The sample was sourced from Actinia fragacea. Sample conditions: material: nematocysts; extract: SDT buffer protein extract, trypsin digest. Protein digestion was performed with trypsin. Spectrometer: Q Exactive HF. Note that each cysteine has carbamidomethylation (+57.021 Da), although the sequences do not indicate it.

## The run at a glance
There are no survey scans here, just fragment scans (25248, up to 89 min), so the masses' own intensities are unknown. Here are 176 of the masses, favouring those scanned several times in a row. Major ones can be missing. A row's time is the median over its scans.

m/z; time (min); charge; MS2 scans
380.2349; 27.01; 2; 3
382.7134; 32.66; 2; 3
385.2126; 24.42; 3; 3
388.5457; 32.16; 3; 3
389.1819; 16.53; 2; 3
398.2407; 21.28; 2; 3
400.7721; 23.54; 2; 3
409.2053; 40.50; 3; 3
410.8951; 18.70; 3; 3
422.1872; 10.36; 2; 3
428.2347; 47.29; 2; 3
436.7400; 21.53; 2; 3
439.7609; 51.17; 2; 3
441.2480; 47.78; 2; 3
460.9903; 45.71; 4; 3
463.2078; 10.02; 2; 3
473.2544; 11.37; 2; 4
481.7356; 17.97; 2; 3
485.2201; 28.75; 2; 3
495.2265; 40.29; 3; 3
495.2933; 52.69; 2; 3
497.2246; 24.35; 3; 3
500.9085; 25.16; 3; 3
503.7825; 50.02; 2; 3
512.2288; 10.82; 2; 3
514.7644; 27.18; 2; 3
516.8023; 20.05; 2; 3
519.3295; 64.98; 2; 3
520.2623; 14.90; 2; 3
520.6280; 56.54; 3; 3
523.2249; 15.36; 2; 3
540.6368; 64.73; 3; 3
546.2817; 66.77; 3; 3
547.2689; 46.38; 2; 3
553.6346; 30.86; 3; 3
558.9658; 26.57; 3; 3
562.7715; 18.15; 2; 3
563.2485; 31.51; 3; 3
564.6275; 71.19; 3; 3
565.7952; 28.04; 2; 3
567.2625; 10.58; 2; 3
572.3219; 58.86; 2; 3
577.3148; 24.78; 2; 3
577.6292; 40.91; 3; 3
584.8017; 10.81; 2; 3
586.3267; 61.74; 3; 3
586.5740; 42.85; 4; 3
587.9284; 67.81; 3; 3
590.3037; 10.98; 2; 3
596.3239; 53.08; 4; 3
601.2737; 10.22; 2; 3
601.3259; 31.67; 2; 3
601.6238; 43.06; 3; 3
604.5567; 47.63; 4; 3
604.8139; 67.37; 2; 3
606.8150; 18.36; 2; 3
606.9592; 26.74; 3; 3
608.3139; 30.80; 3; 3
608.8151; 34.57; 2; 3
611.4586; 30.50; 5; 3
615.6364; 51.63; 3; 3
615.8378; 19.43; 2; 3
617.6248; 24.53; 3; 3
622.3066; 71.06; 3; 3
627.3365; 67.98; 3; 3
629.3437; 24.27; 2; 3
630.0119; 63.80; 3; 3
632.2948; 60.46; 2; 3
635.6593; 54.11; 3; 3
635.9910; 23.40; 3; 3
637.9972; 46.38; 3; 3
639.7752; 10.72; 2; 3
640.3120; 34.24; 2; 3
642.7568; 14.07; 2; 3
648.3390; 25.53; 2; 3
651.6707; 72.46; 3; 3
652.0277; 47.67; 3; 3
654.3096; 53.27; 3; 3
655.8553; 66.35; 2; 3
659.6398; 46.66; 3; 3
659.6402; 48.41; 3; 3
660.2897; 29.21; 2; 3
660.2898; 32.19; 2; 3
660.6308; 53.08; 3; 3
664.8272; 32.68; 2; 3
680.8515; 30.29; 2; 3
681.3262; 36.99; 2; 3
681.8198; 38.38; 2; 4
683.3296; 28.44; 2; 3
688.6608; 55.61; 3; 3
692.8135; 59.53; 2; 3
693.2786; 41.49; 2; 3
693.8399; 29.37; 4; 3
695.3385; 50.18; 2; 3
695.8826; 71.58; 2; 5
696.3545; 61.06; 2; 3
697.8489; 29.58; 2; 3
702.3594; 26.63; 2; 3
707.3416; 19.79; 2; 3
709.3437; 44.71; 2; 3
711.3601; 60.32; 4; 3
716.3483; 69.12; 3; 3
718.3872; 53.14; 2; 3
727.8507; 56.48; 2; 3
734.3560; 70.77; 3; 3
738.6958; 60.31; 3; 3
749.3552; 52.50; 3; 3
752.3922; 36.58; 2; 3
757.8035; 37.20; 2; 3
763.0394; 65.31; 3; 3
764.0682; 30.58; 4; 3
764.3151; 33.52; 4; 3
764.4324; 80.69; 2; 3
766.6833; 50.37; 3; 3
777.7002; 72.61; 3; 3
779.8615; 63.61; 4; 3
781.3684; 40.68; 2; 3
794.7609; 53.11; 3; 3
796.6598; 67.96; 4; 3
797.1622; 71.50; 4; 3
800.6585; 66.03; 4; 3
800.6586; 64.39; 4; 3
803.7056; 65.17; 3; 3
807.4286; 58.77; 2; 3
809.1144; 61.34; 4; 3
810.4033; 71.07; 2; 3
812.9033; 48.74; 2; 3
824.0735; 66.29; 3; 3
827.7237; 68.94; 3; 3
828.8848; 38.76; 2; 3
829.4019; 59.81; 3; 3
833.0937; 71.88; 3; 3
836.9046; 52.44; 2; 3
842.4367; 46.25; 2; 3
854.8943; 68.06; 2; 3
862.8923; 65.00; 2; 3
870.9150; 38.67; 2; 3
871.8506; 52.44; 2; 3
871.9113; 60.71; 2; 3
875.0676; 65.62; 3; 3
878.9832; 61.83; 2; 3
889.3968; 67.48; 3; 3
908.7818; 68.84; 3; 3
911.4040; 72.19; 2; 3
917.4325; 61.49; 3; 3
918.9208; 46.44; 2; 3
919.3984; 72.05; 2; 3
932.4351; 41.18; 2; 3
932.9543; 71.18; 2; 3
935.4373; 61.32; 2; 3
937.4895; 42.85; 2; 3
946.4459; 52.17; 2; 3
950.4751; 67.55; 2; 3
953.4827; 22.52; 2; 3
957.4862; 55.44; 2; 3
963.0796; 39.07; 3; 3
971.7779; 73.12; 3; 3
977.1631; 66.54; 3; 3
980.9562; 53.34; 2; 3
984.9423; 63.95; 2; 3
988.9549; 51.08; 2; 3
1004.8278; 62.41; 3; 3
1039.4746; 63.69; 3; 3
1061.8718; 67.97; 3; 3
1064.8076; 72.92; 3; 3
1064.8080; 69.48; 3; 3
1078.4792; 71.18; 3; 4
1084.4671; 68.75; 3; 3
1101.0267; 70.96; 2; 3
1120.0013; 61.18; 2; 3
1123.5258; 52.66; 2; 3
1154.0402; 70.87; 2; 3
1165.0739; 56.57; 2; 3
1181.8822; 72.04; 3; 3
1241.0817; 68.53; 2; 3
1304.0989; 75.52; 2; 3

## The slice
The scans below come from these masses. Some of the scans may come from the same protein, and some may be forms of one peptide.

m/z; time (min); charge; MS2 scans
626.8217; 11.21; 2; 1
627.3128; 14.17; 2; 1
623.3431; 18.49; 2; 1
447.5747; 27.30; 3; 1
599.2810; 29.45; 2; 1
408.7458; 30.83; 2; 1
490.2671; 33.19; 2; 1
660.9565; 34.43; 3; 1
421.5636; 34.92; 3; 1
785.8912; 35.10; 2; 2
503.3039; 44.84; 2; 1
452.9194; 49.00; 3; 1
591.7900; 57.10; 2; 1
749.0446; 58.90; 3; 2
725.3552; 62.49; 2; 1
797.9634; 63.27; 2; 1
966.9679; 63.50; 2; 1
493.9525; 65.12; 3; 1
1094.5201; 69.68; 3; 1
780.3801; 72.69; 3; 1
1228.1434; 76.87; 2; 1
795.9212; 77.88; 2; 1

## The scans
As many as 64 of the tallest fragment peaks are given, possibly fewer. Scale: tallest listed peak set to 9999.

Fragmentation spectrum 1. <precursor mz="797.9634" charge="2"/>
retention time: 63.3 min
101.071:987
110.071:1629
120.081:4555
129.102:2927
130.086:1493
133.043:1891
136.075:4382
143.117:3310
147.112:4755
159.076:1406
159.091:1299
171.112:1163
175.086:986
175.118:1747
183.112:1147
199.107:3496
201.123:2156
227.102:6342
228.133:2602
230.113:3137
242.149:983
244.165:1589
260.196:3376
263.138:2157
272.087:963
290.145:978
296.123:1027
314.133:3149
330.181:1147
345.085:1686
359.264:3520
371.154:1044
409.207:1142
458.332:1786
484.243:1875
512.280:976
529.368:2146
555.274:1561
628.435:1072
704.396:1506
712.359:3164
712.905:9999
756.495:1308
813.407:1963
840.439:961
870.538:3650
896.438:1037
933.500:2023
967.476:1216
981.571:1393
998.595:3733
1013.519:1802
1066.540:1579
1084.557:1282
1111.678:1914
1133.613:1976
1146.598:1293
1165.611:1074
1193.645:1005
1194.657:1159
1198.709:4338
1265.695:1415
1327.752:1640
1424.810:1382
Potential peptides:
1. GLPESLQNQVAVVIK	0.99
From: Uncharacterized protein LOC116303760 (LOC116303760, A0A6P8IQ69, Actinia tenebrosa)
Labelled peaks: y13++ = 712.905, int. PE = 227.102, y1+ = 147.112, y11+ = 1198.709, y9+ = 998.595, y8+ = 870.538, y3+ = 359.264, int. PE-CO = 199.107, y2+ = 260.196, a2+ = 143.117, int. PES = 314.133, y1-H2O+ = 129.102, int. QV = 228.133, int. SL = 201.123, y5+ = 529.368, y10+ = 1111.678, b5+ = 484.243, y4+ = 458.332, y12+ = 1327.752, b10+ = 1066.540, int. PESLQ = 555.274, y13-NH3++ = 704.396, y1-NH3+ = 130.086, y9-NH3+ = 981.571, y13+ = 1424.810, y7+ = 756.495, b9+ = 967.476, b2+ = 171.112, int. SL-H2O = 183.112, y6+ = 628.435, int. PES-H2O = 296.123, imm. Q = 101.071, int. LQ = 242.149

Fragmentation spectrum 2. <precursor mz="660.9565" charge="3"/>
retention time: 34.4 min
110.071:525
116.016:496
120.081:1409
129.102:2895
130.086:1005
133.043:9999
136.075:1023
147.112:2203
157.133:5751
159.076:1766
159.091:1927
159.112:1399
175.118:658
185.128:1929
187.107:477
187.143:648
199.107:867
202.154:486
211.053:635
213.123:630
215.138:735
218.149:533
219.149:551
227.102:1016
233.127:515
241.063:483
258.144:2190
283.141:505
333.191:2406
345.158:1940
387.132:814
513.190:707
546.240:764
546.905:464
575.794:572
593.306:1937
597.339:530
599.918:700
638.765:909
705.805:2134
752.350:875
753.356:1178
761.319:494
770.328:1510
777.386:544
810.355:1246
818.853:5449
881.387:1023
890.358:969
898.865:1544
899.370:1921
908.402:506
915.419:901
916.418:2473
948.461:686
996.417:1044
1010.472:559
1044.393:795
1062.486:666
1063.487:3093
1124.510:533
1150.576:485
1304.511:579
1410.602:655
Potential peptides:
1. ALCPEGGGDKDAGCPYWK	0.99
From: Ectin-like (LOC116295699, A0A6P8HSU5, Actinia tenebrosa)
Labelled peaks: imm. C(cam) = 133.043, a2+ = 157.133, y15++ = 818.853, y1-H2O+ = 129.102, y2+ = 333.191, y1+ = 147.112, y13++ = 705.805, b3+ = 345.158, y4+ = 593.306, b2+ = 185.128, imm. W = 159.091, y16++ isotope = 899.370, y16++ = 898.865, y14++ = 770.328, y6+ = 810.355, y8+ = 996.417, y7+ = 881.387, imm. Y = 136.075, int. PE = 227.102, y1-NH3+ = 130.086, y16-NH3++ = 890.358, int. PE-CO = 199.107, int. CPE = 387.132, y15+++ = 546.240, int. PEGGGD = 513.190, y13+ = 1410.602, y9+ = 1124.510, y14-H2O++ = 761.319

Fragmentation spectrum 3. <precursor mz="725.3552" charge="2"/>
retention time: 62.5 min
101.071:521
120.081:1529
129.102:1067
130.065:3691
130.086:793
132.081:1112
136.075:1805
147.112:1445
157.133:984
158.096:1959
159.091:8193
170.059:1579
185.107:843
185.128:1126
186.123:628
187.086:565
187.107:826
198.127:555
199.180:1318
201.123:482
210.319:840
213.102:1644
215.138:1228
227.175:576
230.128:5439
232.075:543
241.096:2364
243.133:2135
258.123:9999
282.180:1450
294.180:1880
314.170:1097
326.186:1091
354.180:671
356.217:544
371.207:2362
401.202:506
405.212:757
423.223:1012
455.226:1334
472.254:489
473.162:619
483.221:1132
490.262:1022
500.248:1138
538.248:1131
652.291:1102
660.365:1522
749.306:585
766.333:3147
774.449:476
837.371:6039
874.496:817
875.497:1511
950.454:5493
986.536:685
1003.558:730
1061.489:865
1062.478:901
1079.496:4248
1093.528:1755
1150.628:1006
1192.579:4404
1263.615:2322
Potential peptides:
1. WALELANNDEFK	0.99
From: Ectin-like (LOC116295699, A0A6P8HSU5, Actinia tenebrosa)
Labelled peaks: b2+ = 258.123, imm. W = 159.091, y7+ = 837.371, y8+ = 950.454, a2+ = 230.128, y10+ = 1192.579, y9+ = 1079.496, y6+ = 766.333, b3+ = 371.207, y11+ = 1263.615, int. LE = 243.133, y2+ = 294.180, imm. F = 120.081, y1+ = 147.112, int. LE-CO = 215.138, b4+ = 500.248, y4+ = 538.248, int. AL = 185.128, y5+ = 652.291, int. ALE = 314.170, y1-H2O+ = 129.102, y3+ = 423.223, int. AL-CO = 157.133, y9-NH3+ = 1062.478, y9-H2O+ = 1061.489, y1-NH3+ = 130.086, y3-H2O+ = 405.212, int. NNDE = 473.162, y6-NH3+ = 749.306, int. LEL = 356.217, a4+ = 472.254

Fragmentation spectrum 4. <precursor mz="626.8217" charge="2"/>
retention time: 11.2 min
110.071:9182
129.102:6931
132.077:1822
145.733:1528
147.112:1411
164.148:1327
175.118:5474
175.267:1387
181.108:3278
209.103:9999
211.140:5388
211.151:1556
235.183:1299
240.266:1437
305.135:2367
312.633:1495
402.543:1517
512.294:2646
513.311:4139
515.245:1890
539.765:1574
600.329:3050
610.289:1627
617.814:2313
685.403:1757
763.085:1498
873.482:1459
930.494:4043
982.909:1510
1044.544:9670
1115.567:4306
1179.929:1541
Potential peptides:
1. HANGSTPTAQLR	0.99
From: Succinate dehydrogenase [ubiquinone] flavoprotein subunit, mitochondrial (LOC116293155, A0A6P8HUS3, Actinia tenebrosa)
Labelled peaks: b2+ = 209.103, y10+ = 1044.544, imm. H = 110.071, y1+ = 175.118, y11+ = 1115.567, y9+ = 930.494, a2+ = 181.108, b3-H2O+ = 305.135, precursor-H2O++ = 617.814, y6+ = 685.403, b11++ = 539.765, y8+ = 873.482

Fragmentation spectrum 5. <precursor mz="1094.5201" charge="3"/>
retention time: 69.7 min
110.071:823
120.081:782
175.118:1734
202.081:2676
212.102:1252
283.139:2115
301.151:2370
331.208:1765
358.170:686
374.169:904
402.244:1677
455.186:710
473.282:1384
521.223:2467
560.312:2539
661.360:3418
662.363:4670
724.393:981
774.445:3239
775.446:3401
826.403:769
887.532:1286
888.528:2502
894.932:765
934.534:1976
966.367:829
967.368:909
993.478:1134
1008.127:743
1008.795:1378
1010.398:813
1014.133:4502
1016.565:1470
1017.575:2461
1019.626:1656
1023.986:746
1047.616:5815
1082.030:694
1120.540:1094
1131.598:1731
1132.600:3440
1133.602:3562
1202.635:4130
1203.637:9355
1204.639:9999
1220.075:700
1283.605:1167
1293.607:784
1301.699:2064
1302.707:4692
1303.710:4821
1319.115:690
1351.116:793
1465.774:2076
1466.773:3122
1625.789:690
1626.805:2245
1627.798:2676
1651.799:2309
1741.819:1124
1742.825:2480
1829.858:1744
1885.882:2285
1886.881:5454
Potential peptides:
1. AGLPNQDM[Oxidation]EFVQFHPTGIYGAGCLITEGSR	0.90
From: Succinate dehydrogenase [ubiquinone] flavoprotein subunit, mitochondrial (LOC116293155, A0A6P8HUS3, Actinia tenebrosa)
Labelled peaks: y27+++ = 1014.133, y16+ = 1651.799, b17+ = 1885.882, y1+ = 175.118, y12+ = 1283.605, y11+ = 1120.540, imm. H = 110.071, y24++ = 1351.116, y23++ = 1293.607, imm. F = 120.081, y16++ = 826.403, y17++ = 894.932, y19-NH3++ = 1023.986, y22++ = 1220.075, y20++ = 1082.030, y24-CH4SO++ = 1319.115

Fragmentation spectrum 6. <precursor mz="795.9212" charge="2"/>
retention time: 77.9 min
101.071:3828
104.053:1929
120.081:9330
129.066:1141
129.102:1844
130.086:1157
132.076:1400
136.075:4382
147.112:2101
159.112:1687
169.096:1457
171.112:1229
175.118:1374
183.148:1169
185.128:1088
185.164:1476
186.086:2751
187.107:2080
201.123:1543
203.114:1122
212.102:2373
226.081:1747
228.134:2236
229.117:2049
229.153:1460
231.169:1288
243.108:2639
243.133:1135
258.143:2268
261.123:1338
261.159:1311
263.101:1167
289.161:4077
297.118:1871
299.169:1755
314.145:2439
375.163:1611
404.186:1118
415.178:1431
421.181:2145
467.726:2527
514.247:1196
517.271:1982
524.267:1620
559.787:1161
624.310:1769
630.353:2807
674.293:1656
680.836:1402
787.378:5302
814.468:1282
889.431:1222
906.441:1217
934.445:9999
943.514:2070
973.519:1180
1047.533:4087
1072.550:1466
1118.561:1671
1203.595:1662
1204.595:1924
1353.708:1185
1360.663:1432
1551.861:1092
Potential peptides:
1. YPNPAMLFIANQVI	0.95
From: Uncharacterized protein LOC116302009 (LOC116302009, A0A6P8IKT2, Actinia tenebrosa)
Labelled peaks: b8+ = 934.445, imm. F = 120.081, b7+ = 787.378, imm. Y = 136.075, b9+ = 1047.533, imm. Q = 101.071, b2-H2O+ = 243.108, int. ANQ = 314.145, imm. M = 104.053, int. PNPAML = 624.310, int. IAN = 299.169, b10+ = 1118.561, b6+ = 674.293, b3+ = 375.163, b12+ = 1360.663, b2+ = 261.123, y2+ = 231.169

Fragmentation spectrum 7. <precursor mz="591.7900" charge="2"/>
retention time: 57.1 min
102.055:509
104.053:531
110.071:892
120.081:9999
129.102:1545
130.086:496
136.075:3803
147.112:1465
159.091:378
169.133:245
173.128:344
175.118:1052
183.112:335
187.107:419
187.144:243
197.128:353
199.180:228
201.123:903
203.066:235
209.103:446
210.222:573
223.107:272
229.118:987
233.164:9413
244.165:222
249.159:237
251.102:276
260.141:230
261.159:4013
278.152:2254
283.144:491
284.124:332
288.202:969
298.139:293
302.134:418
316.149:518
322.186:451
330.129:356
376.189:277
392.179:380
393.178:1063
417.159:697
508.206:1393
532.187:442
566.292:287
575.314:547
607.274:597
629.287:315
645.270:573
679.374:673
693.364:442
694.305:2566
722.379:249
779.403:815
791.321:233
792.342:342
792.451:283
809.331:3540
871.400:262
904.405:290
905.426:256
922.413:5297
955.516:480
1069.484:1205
Potential peptides:
1. LFLDSVDDMK	0.99
From: Retinal dehydrogenase 1-like (LOC116308659, A0A6P8J5M4, Actinia tenebrosa)
Labelled peaks: imm. F = 120.081, a2+ = 233.164, y8+ = 922.413, b2+ = 261.159, y7+ = 809.331, y6+ = 694.305, y2+ = 278.152, y1-H2O+ = 129.102, y1+ = 147.112, y4+ = 508.206, y9+ = 1069.484, y3+ = 393.178, int. LD = 229.118, int. LD-CO = 201.123, int. DSVD = 417.159, y5+ = 607.274, imm. M = 104.053, int. LDS = 316.149, y1-NH3+ = 130.086, int. SV = 187.107, int. DSV = 302.134, int. VDD = 330.129, int. DSV-H2O = 284.124, int. LDS-H2O = 298.139, y8-H2O+ = 904.405, b8+ = 905.426, int. DS = 203.066, y7-H2O+ = 791.321, y2-H2O+ = 260.141

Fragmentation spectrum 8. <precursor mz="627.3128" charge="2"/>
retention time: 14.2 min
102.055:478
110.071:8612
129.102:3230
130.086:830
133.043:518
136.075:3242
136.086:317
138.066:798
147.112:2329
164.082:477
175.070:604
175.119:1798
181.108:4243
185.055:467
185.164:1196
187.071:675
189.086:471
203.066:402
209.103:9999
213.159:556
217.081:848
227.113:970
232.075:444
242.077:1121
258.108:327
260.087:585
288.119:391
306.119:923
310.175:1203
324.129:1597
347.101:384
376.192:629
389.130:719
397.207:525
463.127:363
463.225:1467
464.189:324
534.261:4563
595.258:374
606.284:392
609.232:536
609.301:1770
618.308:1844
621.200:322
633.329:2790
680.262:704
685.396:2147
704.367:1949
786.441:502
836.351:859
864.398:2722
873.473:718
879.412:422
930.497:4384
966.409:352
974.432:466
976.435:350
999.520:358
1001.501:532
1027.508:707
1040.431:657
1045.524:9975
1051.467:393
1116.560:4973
Relative to scan 4, the neutral mass is about 0.98 Da heavier. The peaks in common include scan 4's b2+, y1+, y6+, y8+ and y9+. Shifted by that mass: scan 4's y10+ to 1045.524, y11+ to 1116.560.
Potential peptides:
1. HAN[Deamidated]GSTPTAQLR	0.99
From: Succinate dehydrogenase [ubiquinone] flavoprotein subunit, mitochondrial (LOC116293155, A0A6P8HUS3, Actinia tenebrosa)
Labelled peaks: b2+ = 209.103, y10+ = 1045.524, imm. H = 110.071, y11+ = 1116.560, y9+ = 930.497, a2+ = 181.108, y6+ = 685.396, precursor-H2O++ = 618.308, y1+ = 175.119, b3+ = 324.129, int. N[Deamidated]GS-H2O = 242.077, b3-H2O+ = 306.119, y8+ = 873.473, y10-H2O+ = 1027.508, int. AN[Deamidated] = 187.071, int. N[Deamidated]GS = 260.087, y7+ = 786.441, int. ST = 189.086

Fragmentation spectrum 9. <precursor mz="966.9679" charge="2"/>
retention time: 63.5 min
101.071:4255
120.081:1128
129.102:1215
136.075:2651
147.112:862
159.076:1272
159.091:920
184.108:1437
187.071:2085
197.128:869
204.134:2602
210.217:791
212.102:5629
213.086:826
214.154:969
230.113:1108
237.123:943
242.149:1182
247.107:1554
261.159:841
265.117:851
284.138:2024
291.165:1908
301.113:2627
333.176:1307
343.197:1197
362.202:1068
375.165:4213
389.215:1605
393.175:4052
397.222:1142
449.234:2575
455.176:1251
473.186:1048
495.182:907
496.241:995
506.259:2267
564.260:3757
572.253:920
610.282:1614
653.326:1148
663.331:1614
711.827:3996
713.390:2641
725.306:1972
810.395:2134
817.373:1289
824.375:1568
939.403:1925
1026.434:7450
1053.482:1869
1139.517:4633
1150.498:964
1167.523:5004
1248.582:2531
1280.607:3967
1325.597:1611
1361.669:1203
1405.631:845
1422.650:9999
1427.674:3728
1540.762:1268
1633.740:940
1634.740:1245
Potential peptides:
1. YTQLFINNEFVDSASGK	0.99
From: Retinal dehydrogenase 1-like (LOC116308659, A0A6P8J5M4, Actinia tenebrosa)
Labelled peaks: y11+ = 1167.523, imm. Q = 101.071, b3-H2O+ = 375.165, b3+ = 393.175, y12+ = 1280.607, y6+ = 564.260, y13+ = 1427.674, imm. Y = 136.075, y2+ = 204.134, y5+ = 449.234, b4+ = 506.259, y8+ = 810.395, y3+ = 291.165, y10+ = 1053.482, y7+ = 663.331, int. QLF = 389.215, b2-H2O+ = 247.107, y14+ = 1540.762, y1-H2O+ = 129.102, int. TQL = 343.197, b5+ = 653.326, imm. F = 120.081, y4+ = 362.202, y11-NH3+ = 1150.498, a2+ = 237.123, y1+ = 147.112, b2+ = 265.117

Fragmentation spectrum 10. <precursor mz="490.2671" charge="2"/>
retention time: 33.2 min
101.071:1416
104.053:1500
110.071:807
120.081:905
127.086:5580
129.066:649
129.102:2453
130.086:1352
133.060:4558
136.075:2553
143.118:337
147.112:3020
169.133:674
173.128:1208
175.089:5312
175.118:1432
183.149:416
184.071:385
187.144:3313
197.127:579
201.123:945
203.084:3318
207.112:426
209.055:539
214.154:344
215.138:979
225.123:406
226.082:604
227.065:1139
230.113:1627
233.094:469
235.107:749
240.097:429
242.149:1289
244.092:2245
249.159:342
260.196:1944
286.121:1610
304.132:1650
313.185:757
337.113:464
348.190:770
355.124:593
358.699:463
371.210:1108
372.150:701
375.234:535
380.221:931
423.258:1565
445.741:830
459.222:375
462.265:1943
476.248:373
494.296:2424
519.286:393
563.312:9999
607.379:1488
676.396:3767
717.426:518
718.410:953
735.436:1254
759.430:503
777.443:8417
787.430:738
Potential peptides:
1. AMTITSSLR	0.99
From: Retinal dehydrogenase 1-like (LOC116308659, A0A6P8J5M4, Actinia tenebrosa)
Labelled peaks: y5+ = 563.312, y7+ = 777.443, a2+ = 175.089, y6+ = 676.396, b2+ = 203.084, int. TI-CO = 187.144, y4+ = 462.265, b3+ = 304.132, b3-H2O+ = 286.121, imm. M = 104.053, y1+ = 175.118, int. SL-CO = 173.128, int. TI = 215.138, int. SL = 201.123, y7-H2O++ = 380.221, y8-H2O++ = 445.741, int. TI-H2O = 197.127, y3+ = 375.234, y7-H2O+ = 759.430, int. MT = 233.094

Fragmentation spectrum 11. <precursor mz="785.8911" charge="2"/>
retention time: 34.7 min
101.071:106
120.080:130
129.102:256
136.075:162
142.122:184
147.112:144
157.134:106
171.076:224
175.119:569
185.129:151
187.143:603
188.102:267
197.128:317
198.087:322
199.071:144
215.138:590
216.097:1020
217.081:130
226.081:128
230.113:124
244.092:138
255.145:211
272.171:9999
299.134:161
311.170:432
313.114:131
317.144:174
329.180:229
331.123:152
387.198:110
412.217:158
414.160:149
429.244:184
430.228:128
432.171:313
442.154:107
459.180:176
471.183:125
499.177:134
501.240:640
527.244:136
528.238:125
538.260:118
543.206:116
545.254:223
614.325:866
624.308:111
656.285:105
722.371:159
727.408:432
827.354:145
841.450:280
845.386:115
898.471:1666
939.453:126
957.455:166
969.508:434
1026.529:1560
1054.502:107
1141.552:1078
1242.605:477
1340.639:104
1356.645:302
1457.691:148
Potential peptides:
1. ITNTDGAGNLINDPR	0.99
From: Uncharacterized protein LOC116303760 (LOC116303760, A0A6P8IQ69, Actinia tenebrosa)
Labelled peaks: y2+ = 272.171, y8+ = 898.471, y10+ = 1026.529, y11+ = 1141.552, int. TN = 216.097, y5+ = 614.325, y4+ = 501.240, a2+ = 187.143, b2+ = 215.138, y1+ = 175.119, y12+ = 1242.605, y9+ = 969.508, b3-H2O+ = 311.170, y6+ = 727.408, int. TN-H2O = 198.087, b2-H2O+ = 197.128, int. TNTD = 432.171, y13+ = 1356.645, y7+ = 841.450, int. TN-CO = 188.102, b3+ = 329.180, b5+ = 545.254, y2-NH3+ = 255.145, int. TNT = 317.144, b10+ = 957.455, int. TNT-H2O = 299.134, b4-H2O+ = 412.217, int. NTD = 331.123, y14+ = 1457.691, b9-NH3+ = 827.354, int. TD-H2O = 199.071, int. DGA = 244.092, b5-H2O+ = 527.244, int. NTD-H2O = 313.114, int. TD = 217.081, b4+ = 430.228, b10-H2O+ = 939.453, y3+ = 387.198, b7-NH3+ = 656.285

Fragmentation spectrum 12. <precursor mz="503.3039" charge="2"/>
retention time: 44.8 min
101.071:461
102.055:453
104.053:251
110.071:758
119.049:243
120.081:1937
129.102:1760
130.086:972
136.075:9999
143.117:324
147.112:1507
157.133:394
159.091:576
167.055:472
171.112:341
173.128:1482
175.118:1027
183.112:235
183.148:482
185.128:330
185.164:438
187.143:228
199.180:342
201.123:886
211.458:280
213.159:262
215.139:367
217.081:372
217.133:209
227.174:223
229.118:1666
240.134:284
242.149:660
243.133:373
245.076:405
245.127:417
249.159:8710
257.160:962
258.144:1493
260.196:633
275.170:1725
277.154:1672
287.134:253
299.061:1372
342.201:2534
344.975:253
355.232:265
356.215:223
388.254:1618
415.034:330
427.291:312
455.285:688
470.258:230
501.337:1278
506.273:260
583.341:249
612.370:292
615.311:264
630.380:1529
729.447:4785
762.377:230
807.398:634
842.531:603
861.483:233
Potential peptides:
1. YLIDIIQK	0.99
From: Tripartite motif-containing protein 59-like (LOC116288740, A0A6P8H854, Actinia tenebrosa)
Labelled peaks: imm. Y = 136.075, a2+ = 249.159, y6+ = 729.447, int. LID = 342.201, y1-H2O+ = 129.102, y2+ = 275.170, b2+ = 277.154, int. ID = 229.118, y3+ = 388.254, y1+ = 147.112, y2-NH3+ = 258.144, y4+ = 501.337, y1-NH3+ = 130.086, y2-H2O+ = 257.160, int. ID-CO = 201.123, int. LIDI = 455.285, y7+ = 842.531, imm. Q = 101.071, int. LI-CO = 199.180, int. IIQ = 355.232, int. LI = 227.174
Probably mixed in: VAADLIDMR (2+, m/z 502.26): b2+ = 171.112, y1+ = 175.118, b3+ = 242.149, b5+ = 470.258, b6+ = 583.341, y6+ = 762.377

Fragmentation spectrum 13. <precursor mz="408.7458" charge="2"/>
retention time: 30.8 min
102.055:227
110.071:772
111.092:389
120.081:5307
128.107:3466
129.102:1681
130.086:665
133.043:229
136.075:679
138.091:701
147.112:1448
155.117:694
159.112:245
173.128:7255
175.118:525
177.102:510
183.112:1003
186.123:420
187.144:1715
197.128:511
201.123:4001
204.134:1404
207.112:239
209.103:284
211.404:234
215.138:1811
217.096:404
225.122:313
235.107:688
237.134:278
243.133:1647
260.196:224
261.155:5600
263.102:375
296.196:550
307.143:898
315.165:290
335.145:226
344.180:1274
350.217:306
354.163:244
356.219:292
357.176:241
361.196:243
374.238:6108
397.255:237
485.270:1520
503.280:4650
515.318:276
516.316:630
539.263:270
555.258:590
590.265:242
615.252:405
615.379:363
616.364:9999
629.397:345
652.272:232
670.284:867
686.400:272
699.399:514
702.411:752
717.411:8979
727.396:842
Potential peptides:
1. VTLELGGK	0.99
From: Retinal dehydrogenase 1-like (LOC116308659, A0A6P8J5M4, Actinia tenebrosa)
Labelled peaks: y6+ = 616.364, y7+ = 717.411, a2+ = 173.128, y4+ = 374.238, y3+ = 261.155, y5+ = 503.280, b2+ = 201.123, int. TL = 215.138, int. TL-CO = 187.144, y1-H2O+ = 129.102, int. LE = 243.133, y5-H2O+ = 485.270, y1+ = 147.112, y2+ = 204.134, int. TLE = 344.180, b2-H2O+ = 183.112, y1-NH3+ = 130.086, b3-H2O+ = 296.196, y7-H2O+ = 699.399, int. TL-H2O = 197.128, y2-H2O+ = 186.123, int. LE-H2O = 225.122, int. LEL = 356.219, int. ELGG = 357.176, imm. E = 102.055

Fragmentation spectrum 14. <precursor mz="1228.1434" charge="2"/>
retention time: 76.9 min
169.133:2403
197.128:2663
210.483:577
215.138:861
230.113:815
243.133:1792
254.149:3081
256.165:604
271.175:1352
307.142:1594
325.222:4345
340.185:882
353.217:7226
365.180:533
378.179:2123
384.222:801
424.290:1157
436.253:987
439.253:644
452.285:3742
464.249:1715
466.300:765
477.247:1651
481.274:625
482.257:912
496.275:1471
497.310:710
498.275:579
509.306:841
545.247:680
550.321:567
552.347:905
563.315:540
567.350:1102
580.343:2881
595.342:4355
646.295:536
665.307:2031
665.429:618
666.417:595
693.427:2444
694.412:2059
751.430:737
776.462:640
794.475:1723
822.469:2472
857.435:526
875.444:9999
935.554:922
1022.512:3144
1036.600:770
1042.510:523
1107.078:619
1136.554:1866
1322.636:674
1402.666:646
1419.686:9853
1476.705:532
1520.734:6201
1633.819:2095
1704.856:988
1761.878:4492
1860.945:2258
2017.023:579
Potential peptides:
1. LEPVGVVGAITPWNFPLGMVACK	0.99
From: Retinal dehydrogenase 1-like (LOC116308659, A0A6P8J5M4, Actinia tenebrosa)
Labelled peaks: y8+ = 875.444, y12+ = 1419.686, int. PVGV = 353.217, y13+ = 1520.734, y16+ = 1761.878, b6+ = 595.342, int. PVGVV = 452.285, y9+ = 1022.512, int. PVG = 254.149, int. PV = 197.128, b9+ = 822.469, int. PV-CO = 169.133, y17+ = 1860.945, y3+ = 378.179, y14+ = 1633.819, b7+ = 694.412, y6+ = 665.307, y10+ = 1136.554, b2+ = 243.133, a9+ = 794.475, y4+ = 477.247, y2+ = 307.142, b5+ = 496.275, a6+ = 567.350, y15+ = 1704.856, b10+ = 935.554, b3+ = 340.185, a2+ = 215.138, int. PVGVVG = 509.306, b11+ = 1036.600, b8+ = 751.430, int. PWNF = 545.247, y11+ = 1322.636, y12-NH3+ = 1402.666, b4+ = 439.253, y21++ = 1107.078, int. VGV = 256.165, a7+ = 666.417, int. PLGMV = 498.275, y19+ = 2017.023

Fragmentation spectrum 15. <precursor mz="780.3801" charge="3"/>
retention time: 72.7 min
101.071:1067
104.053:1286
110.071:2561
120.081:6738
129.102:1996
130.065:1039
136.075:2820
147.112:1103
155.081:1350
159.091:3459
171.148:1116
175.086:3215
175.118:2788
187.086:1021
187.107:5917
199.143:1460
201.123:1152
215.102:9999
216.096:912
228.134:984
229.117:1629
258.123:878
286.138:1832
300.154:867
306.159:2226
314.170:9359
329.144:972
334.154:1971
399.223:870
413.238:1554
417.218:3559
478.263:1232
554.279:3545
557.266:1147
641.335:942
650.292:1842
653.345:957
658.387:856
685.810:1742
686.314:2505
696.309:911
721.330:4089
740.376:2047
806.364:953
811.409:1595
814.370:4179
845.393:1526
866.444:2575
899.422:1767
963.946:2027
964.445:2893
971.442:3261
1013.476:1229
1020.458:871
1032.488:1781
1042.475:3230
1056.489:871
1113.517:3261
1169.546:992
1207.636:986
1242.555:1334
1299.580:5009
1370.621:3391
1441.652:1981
Potential peptides:
1. DVVVEGLWAAGEAACASVHGANR	0.99
From: Succinate dehydrogenase [ubiquinone] flavoprotein subunit, mitochondrial (LOC116293155, A0A6P8HUS3, Actinia tenebrosa)
Labelled peaks: b2+ = 215.102, b3+ = 314.170, a2+ = 187.107, y13+ = 1299.580, y16++ = 814.370, y15++ = 721.330, y4+ = 417.218, y5+ = 554.279, imm. W = 159.091, y14+ = 1370.621, y9+ = 971.442, y11+ = 1113.517, y10+ = 1042.475, y19++ isotope = 964.445, y1+ = 175.118, imm. H = 110.071, y14++ isotope = 686.314, y7+ = 740.376, y19++ = 963.946, y15+ = 1441.652, y13++ = 650.292, int. VEG = 286.138, y18++ = 899.422, y14++ = 685.810, int. VE = 229.117, y8+ = 811.409, b4+ = 413.238, int. VV = 199.143, y12+ = 1242.555, y20++ = 1013.476, int. VE-CO = 201.123, y11++ = 557.266, int. VV-CO = 171.148, int. AAGE = 329.144, y6+ = 653.345, int. WA = 258.123, int. VEGL = 399.223, int. EGL = 300.154

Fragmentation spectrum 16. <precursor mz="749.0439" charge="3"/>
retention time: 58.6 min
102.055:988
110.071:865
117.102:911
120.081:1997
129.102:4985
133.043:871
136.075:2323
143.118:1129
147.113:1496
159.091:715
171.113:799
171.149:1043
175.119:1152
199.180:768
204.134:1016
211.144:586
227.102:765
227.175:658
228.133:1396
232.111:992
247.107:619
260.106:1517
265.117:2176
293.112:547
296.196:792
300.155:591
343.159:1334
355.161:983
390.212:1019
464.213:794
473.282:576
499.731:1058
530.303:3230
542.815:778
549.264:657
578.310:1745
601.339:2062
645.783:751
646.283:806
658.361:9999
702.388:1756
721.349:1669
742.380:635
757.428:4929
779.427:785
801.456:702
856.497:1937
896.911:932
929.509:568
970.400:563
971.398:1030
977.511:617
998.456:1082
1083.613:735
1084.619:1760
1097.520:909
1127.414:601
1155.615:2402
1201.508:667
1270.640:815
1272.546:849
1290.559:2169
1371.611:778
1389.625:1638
Potential peptides:
1. EYPVVDHTYDAVVVGAGGAGLR	0.90
From: Succinate dehydrogenase [ubiquinone] flavoprotein subunit, mitochondrial (LOC116293155, A0A6P8HUS3, Actinia tenebrosa)
Labelled peaks: y8+ = 658.361, y9+ = 757.428, y6+ = 530.303, imm. Y = 136.075, a2+ = 265.117, b11+ = 1290.559, y7+ = 601.339, y10+ = 856.497, b12+ = 1389.625, int. VGA = 228.133, y1+ = 175.119, int. AV-CO = 143.118, a1+ = 102.055, imm. H = 110.071, b11-H2O+ = 1272.546, b11++ isotope = 646.283, int. AV = 171.113, int. PVV = 296.196, b12-H2O+ = 1371.611, b11++ = 645.783, b10-H2O+ = 1201.508, y5+ = 473.282, b2+ = 293.112

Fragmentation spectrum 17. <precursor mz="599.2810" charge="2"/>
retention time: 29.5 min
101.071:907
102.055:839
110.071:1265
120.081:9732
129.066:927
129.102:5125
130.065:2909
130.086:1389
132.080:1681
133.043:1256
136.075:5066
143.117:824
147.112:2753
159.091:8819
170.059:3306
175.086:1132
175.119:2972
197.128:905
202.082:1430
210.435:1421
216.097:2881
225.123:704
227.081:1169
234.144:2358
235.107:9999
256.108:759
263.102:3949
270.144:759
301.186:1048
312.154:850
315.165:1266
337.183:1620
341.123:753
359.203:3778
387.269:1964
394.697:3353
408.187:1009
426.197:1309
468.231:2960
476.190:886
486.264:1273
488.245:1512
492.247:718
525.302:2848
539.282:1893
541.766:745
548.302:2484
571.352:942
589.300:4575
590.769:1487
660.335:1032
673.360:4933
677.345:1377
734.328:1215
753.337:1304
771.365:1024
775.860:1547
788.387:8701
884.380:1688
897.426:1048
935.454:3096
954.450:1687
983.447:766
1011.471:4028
Potential peptides:
1. WGGGYEGGSISK	0.99
From: Diacylglycerol kinase (LOC116296629, A0A6P8HYQ5, Actinia tenebrosa)
Labelled peaks: imm. W = 159.091, y1-H2O+ = 129.102, imm. Y = 136.075, y11+ = 1011.471, y1+ = 147.112, y6+ = 548.302, y2+ = 234.144, y10+ = 954.450, precursor-NH3++ = 590.769, int. GGS = 202.082, y1-NH3+ = 130.086, y7+ = 677.345, int. GGSI = 315.165, y9+ = 897.426, imm. E = 102.055

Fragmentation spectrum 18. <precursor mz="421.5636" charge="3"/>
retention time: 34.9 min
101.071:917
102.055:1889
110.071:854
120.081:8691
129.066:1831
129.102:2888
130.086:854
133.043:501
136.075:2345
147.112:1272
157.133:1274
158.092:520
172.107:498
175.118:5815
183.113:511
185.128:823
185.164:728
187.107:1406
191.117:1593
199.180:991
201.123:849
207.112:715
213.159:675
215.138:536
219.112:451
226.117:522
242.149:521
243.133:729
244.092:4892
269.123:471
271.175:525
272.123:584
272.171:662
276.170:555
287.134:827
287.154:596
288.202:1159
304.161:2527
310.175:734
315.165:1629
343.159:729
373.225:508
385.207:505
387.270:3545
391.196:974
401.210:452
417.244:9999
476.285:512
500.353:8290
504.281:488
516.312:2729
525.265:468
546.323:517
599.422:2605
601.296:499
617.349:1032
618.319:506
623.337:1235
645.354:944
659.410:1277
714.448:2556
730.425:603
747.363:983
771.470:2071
Potential peptides:
1. FKDINEVIER	0.99
From: Retinal dehydrogenase 1-like (LOC116308659, A0A6P8J5M4, Actinia tenebrosa)
Labelled peaks: y3+ = 417.244, imm. F = 120.081, y1+ = 175.118, y4+ = 516.312, y2+ = 304.161, imm. E = 102.055, b6+ = 747.363, b3+ = 391.196, y5+ = 645.354, y2-NH3+ = 287.134, int. DIN = 343.159, b2+ = 276.170, y1-NH3+ = 158.092, a4+ = 476.285, b5+ = 618.319, b5-NH3+ = 601.296, b4+ = 504.281

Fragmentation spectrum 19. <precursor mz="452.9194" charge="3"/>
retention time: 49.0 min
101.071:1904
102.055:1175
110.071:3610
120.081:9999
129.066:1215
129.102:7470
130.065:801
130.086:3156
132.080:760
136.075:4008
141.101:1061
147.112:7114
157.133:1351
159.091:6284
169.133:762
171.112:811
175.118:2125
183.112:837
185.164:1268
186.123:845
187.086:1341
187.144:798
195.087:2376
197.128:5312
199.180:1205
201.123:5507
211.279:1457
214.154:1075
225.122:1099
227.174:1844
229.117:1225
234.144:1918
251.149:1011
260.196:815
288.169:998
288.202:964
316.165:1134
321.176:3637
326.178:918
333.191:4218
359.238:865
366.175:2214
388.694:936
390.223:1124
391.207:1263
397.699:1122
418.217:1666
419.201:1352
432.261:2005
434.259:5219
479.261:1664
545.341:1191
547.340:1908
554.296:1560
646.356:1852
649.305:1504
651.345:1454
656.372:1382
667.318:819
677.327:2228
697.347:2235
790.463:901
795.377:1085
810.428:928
Potential peptides:
1. QIGHFTQLVWK	0.90
From: Ectin-like (LOC116295699, A0A6P8HSU5, Actinia tenebrosa)
Labelled peaks: imm. F = 120.081, y1-H2O+ = 129.102, y1+ = 147.112, imm. W = 159.091, y2+ = 333.191, imm. H = 110.071, y1-NH3+ = 130.086, y3+ = 432.261, a1+ = 101.071, b4-H2O+ = 418.217, y5-NH3+ = 656.372, b4-NH3+ = 419.201, y4+ = 545.341, y2-NH3+ = 316.165, b7-H2O++ = 397.699, b2-NH3+ = 225.122, b7-NH3+ = 795.377, a2+ = 214.154, b6-NH3+ = 667.318

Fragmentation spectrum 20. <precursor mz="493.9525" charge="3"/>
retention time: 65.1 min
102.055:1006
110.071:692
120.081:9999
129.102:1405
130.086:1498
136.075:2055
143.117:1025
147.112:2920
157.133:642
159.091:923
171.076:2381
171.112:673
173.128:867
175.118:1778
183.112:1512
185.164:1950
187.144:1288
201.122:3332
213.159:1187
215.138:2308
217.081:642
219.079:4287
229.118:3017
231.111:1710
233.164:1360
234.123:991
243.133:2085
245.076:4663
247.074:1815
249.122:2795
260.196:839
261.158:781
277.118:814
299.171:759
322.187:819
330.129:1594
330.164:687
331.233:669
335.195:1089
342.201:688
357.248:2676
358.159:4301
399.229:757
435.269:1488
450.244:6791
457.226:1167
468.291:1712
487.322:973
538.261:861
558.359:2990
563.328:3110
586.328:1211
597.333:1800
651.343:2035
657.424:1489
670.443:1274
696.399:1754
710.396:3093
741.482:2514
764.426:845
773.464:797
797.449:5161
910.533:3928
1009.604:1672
Potential peptides:
1. LDELVITVEHALK	0.99
From: ER membrane protein complex subunit 10 (LOC116301749, A0A6P8IJV4, Actinia tenebrosa)
Labelled peaks: y7+ = 797.449, b3+ = 358.159, y8+ = 910.533, a2+ = 201.122, b2+ = 229.118, y1+ = 147.112, y5+ = 597.333, y6+ = 696.399, y4+ = 468.291, y9+ = 1009.604, y1-NH3+ = 130.086, y1-H2O+ = 129.102, int. DELV = 457.226, imm. E = 102.055, y2+ = 260.196, int. HAL = 322.187, y5++ = 299.171, y7++ = 399.229, imm. H = 110.071, int. ELV = 342.201, a3+ = 330.164, y3+ = 331.233

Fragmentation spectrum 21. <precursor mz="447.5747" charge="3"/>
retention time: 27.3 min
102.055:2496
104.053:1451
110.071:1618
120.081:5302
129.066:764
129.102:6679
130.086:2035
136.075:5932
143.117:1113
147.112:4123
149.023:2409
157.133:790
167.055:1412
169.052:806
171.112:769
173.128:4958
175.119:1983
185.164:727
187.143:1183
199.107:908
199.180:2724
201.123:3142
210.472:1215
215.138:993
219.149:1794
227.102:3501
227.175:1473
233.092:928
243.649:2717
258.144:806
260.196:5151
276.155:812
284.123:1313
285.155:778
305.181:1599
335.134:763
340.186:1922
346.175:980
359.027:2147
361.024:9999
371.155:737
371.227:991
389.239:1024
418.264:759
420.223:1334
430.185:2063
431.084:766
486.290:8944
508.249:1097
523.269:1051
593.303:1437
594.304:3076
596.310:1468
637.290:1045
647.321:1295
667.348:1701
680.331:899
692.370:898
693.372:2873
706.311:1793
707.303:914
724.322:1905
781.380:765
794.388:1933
Potential peptides:
1. ENKPGESLPELK	0.90
From: Succinate dehydrogenase [ubiquinone] flavoprotein subunit, mitochondrial (LOC116293155, A0A6P8HUS3, Actinia tenebrosa)
Labelled peaks: y4+ = 486.290, y1-H2O+ = 129.102, y2+ = 260.196, y1+ = 147.112, y4++ = 243.649, a1+ = 102.055, y1-NH3+ = 130.086, int. LPE = 340.186, b7-H2O+ = 724.322, int. PGE = 284.123, b5-H2O+ = 508.249, b6-H2O+ = 637.290, y3+ = 389.239, y3-H2O+ = 371.227, int. PGES = 371.155

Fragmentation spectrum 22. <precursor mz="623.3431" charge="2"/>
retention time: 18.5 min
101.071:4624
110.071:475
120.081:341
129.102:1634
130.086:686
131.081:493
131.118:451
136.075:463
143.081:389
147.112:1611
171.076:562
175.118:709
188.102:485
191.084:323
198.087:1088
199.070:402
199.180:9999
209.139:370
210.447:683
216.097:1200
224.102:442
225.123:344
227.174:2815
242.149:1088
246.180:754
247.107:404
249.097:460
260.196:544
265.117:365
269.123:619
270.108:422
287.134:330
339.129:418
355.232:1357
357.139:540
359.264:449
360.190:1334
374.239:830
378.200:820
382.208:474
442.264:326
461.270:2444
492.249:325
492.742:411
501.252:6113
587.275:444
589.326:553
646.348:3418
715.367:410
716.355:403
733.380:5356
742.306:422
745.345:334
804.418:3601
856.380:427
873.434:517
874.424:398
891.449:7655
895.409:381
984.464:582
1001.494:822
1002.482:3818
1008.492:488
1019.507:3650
Potential peptides:
1. LIQSASGQSNLK	0.99
From: Retinal dehydrogenase 1-like (LOC116308659, A0A6P8J5M4, Actinia tenebrosa)
Labelled peaks: a2+ = 199.180, y9+ = 891.449, y10-H2O++ = 501.252, y7+ = 733.380, imm. Q = 101.071, y10-NH3+ = 1002.482, y10+ = 1019.507, y8+ = 804.418, y6+ = 646.348, b2+ = 227.174, y4+ = 461.270, y1-H2O+ = 129.102, y1+ = 147.112, b3+ = 355.232, int. QS = 216.097, int. QS-H2O = 198.087, int. IQ = 242.149, y3+ = 374.239, y10-H2O+ = 1001.494, y1-NH3+ = 130.086, int. QSA-H2O = 269.123, y5+ = 589.326, y2+ = 260.196, y9-H2O+ = 873.434, int. QS-CO = 188.102, y7-H2O+ = 715.367, y7-NH3+ = 716.355, y9-NH3+ = 874.424, int. QSA = 287.134, b4+ = 442.264

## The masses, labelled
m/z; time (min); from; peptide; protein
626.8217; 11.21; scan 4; HANGSTPTAQLR; Succinate dehydrogenase [ubiquinone] flavoprotein subunit, mitochondrial (A0A6P8HUS3)
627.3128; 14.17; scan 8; HAN[Deamidated]GSTPTAQLR; Succinate dehydrogenase [ubiquinone] flavoprotein subunit, mitochondrial (A0A6P8HUS3)
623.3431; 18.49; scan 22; LIQSASGQSNLK; Retinal dehydrogenase 1-like (A0A6P8J5M4)
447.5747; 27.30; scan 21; ENKPGESLPELK; Succinate dehydrogenase [ubiquinone] flavoprotein subunit, mitochondrial (A0A6P8HUS3)
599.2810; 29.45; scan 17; WGGGYEGGSISK; Diacylglycerol kinase (A0A6P8HYQ5)
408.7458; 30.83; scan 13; VTLELGGK; Retinal dehydrogenase 1-like (A0A6P8J5M4)
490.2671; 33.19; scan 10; AMTITSSLR; Retinal dehydrogenase 1-like (A0A6P8J5M4)
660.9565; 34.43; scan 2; ALCPEGGGDKDAGCPYWK; Ectin-like (A0A6P8HSU5)
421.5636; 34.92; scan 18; FKDINEVIER; Retinal dehydrogenase 1-like (A0A6P8J5M4)
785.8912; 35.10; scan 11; ITNTDGAGNLINDPR; Uncharacterized protein LOC116303760 (A0A6P8IQ69)
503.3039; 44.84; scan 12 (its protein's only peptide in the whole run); YLIDIIQK; Tripartite motif-containing protein 59-like (A0A6P8H854) (rests on one peptide)
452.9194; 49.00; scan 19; QIGHFTQLVWK; Ectin-like (A0A6P8HSU5)
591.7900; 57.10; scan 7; LFLDSVDDMK; Retinal dehydrogenase 1-like (A0A6P8J5M4)
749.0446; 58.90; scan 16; EYPVVDHTYDAVVVGAGGAGLR; Succinate dehydrogenase [ubiquinone] flavoprotein subunit, mitochondrial (A0A6P8HUS3)
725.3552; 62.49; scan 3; WALELANNDEFK; Ectin-like (A0A6P8HSU5)
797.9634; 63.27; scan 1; GLPESLQNQVAVVIK; Uncharacterized protein LOC116303760 (A0A6P8IQ69)
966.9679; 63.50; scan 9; YTQLFINNEFVDSASGK; Retinal dehydrogenase 1-like (A0A6P8J5M4)
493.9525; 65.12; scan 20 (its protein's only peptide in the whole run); LDELVITVEHALK; ER membrane protein complex subunit 10 (A0A6P8IJV4) (rests on one peptide)
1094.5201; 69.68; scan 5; AGLPNQDM[Oxidation]EFVQFHPTGIYGAGCLITEGSR; Succinate dehydrogenase [ubiquinone] flavoprotein subunit, mitochondrial (A0A6P8HUS3)
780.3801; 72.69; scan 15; DVVVEGLWAAGEAACASVHGANR; Succinate dehydrogenase [ubiquinone] flavoprotein subunit, mitochondrial (A0A6P8HUS3)
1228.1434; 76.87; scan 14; LEPVGVVGAITPWNFPLGMVACK; Retinal dehydrogenase 1-like (A0A6P8J5M4)
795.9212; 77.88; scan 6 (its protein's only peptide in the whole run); YPNPAMLFIANQVI; Uncharacterized protein LOC116302009 (A0A6P8IKT2) (rests on one peptide)

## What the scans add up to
- Scans 1 and 11: 2 peptides of Uncharacterized protein LOC116303760 (LOC116303760, A0A6P8IQ69, Actinia tenebrosa). These scans cover residues 117-131 and 264-278 of its 305 residues.
- Scans 2, 3 and 19: 3 peptides of Ectin-like (LOC116295699, A0A6P8HSU5, Actinia tenebrosa). These scans cover residues 44-61, 136-147 and 201-211 of its 264 residues.
- Scans 4, 5, 8, 15, 16 and 21: 5 peptides of Succinate dehydrogenase [ubiquinone] flavoprotein subunit, mitochondrial (LOC116293155, A0A6P8HUS3, Actinia tenebrosa). These scans cover residues 54-75, 283-312, 429-451, 474-485 and 501-512 of its 664 residues.
- Scans 7, 9, 10, 13, 14, 18 and 22: 7 peptides of Retinal dehydrogenase 1-like (LOC116308659, A0A6P8J5M4, Actinia tenebrosa). These scans cover residues 15-31, 109-118, 151-173, 247-258, 260-267, 405-414 and 434-442 of its 495 residues.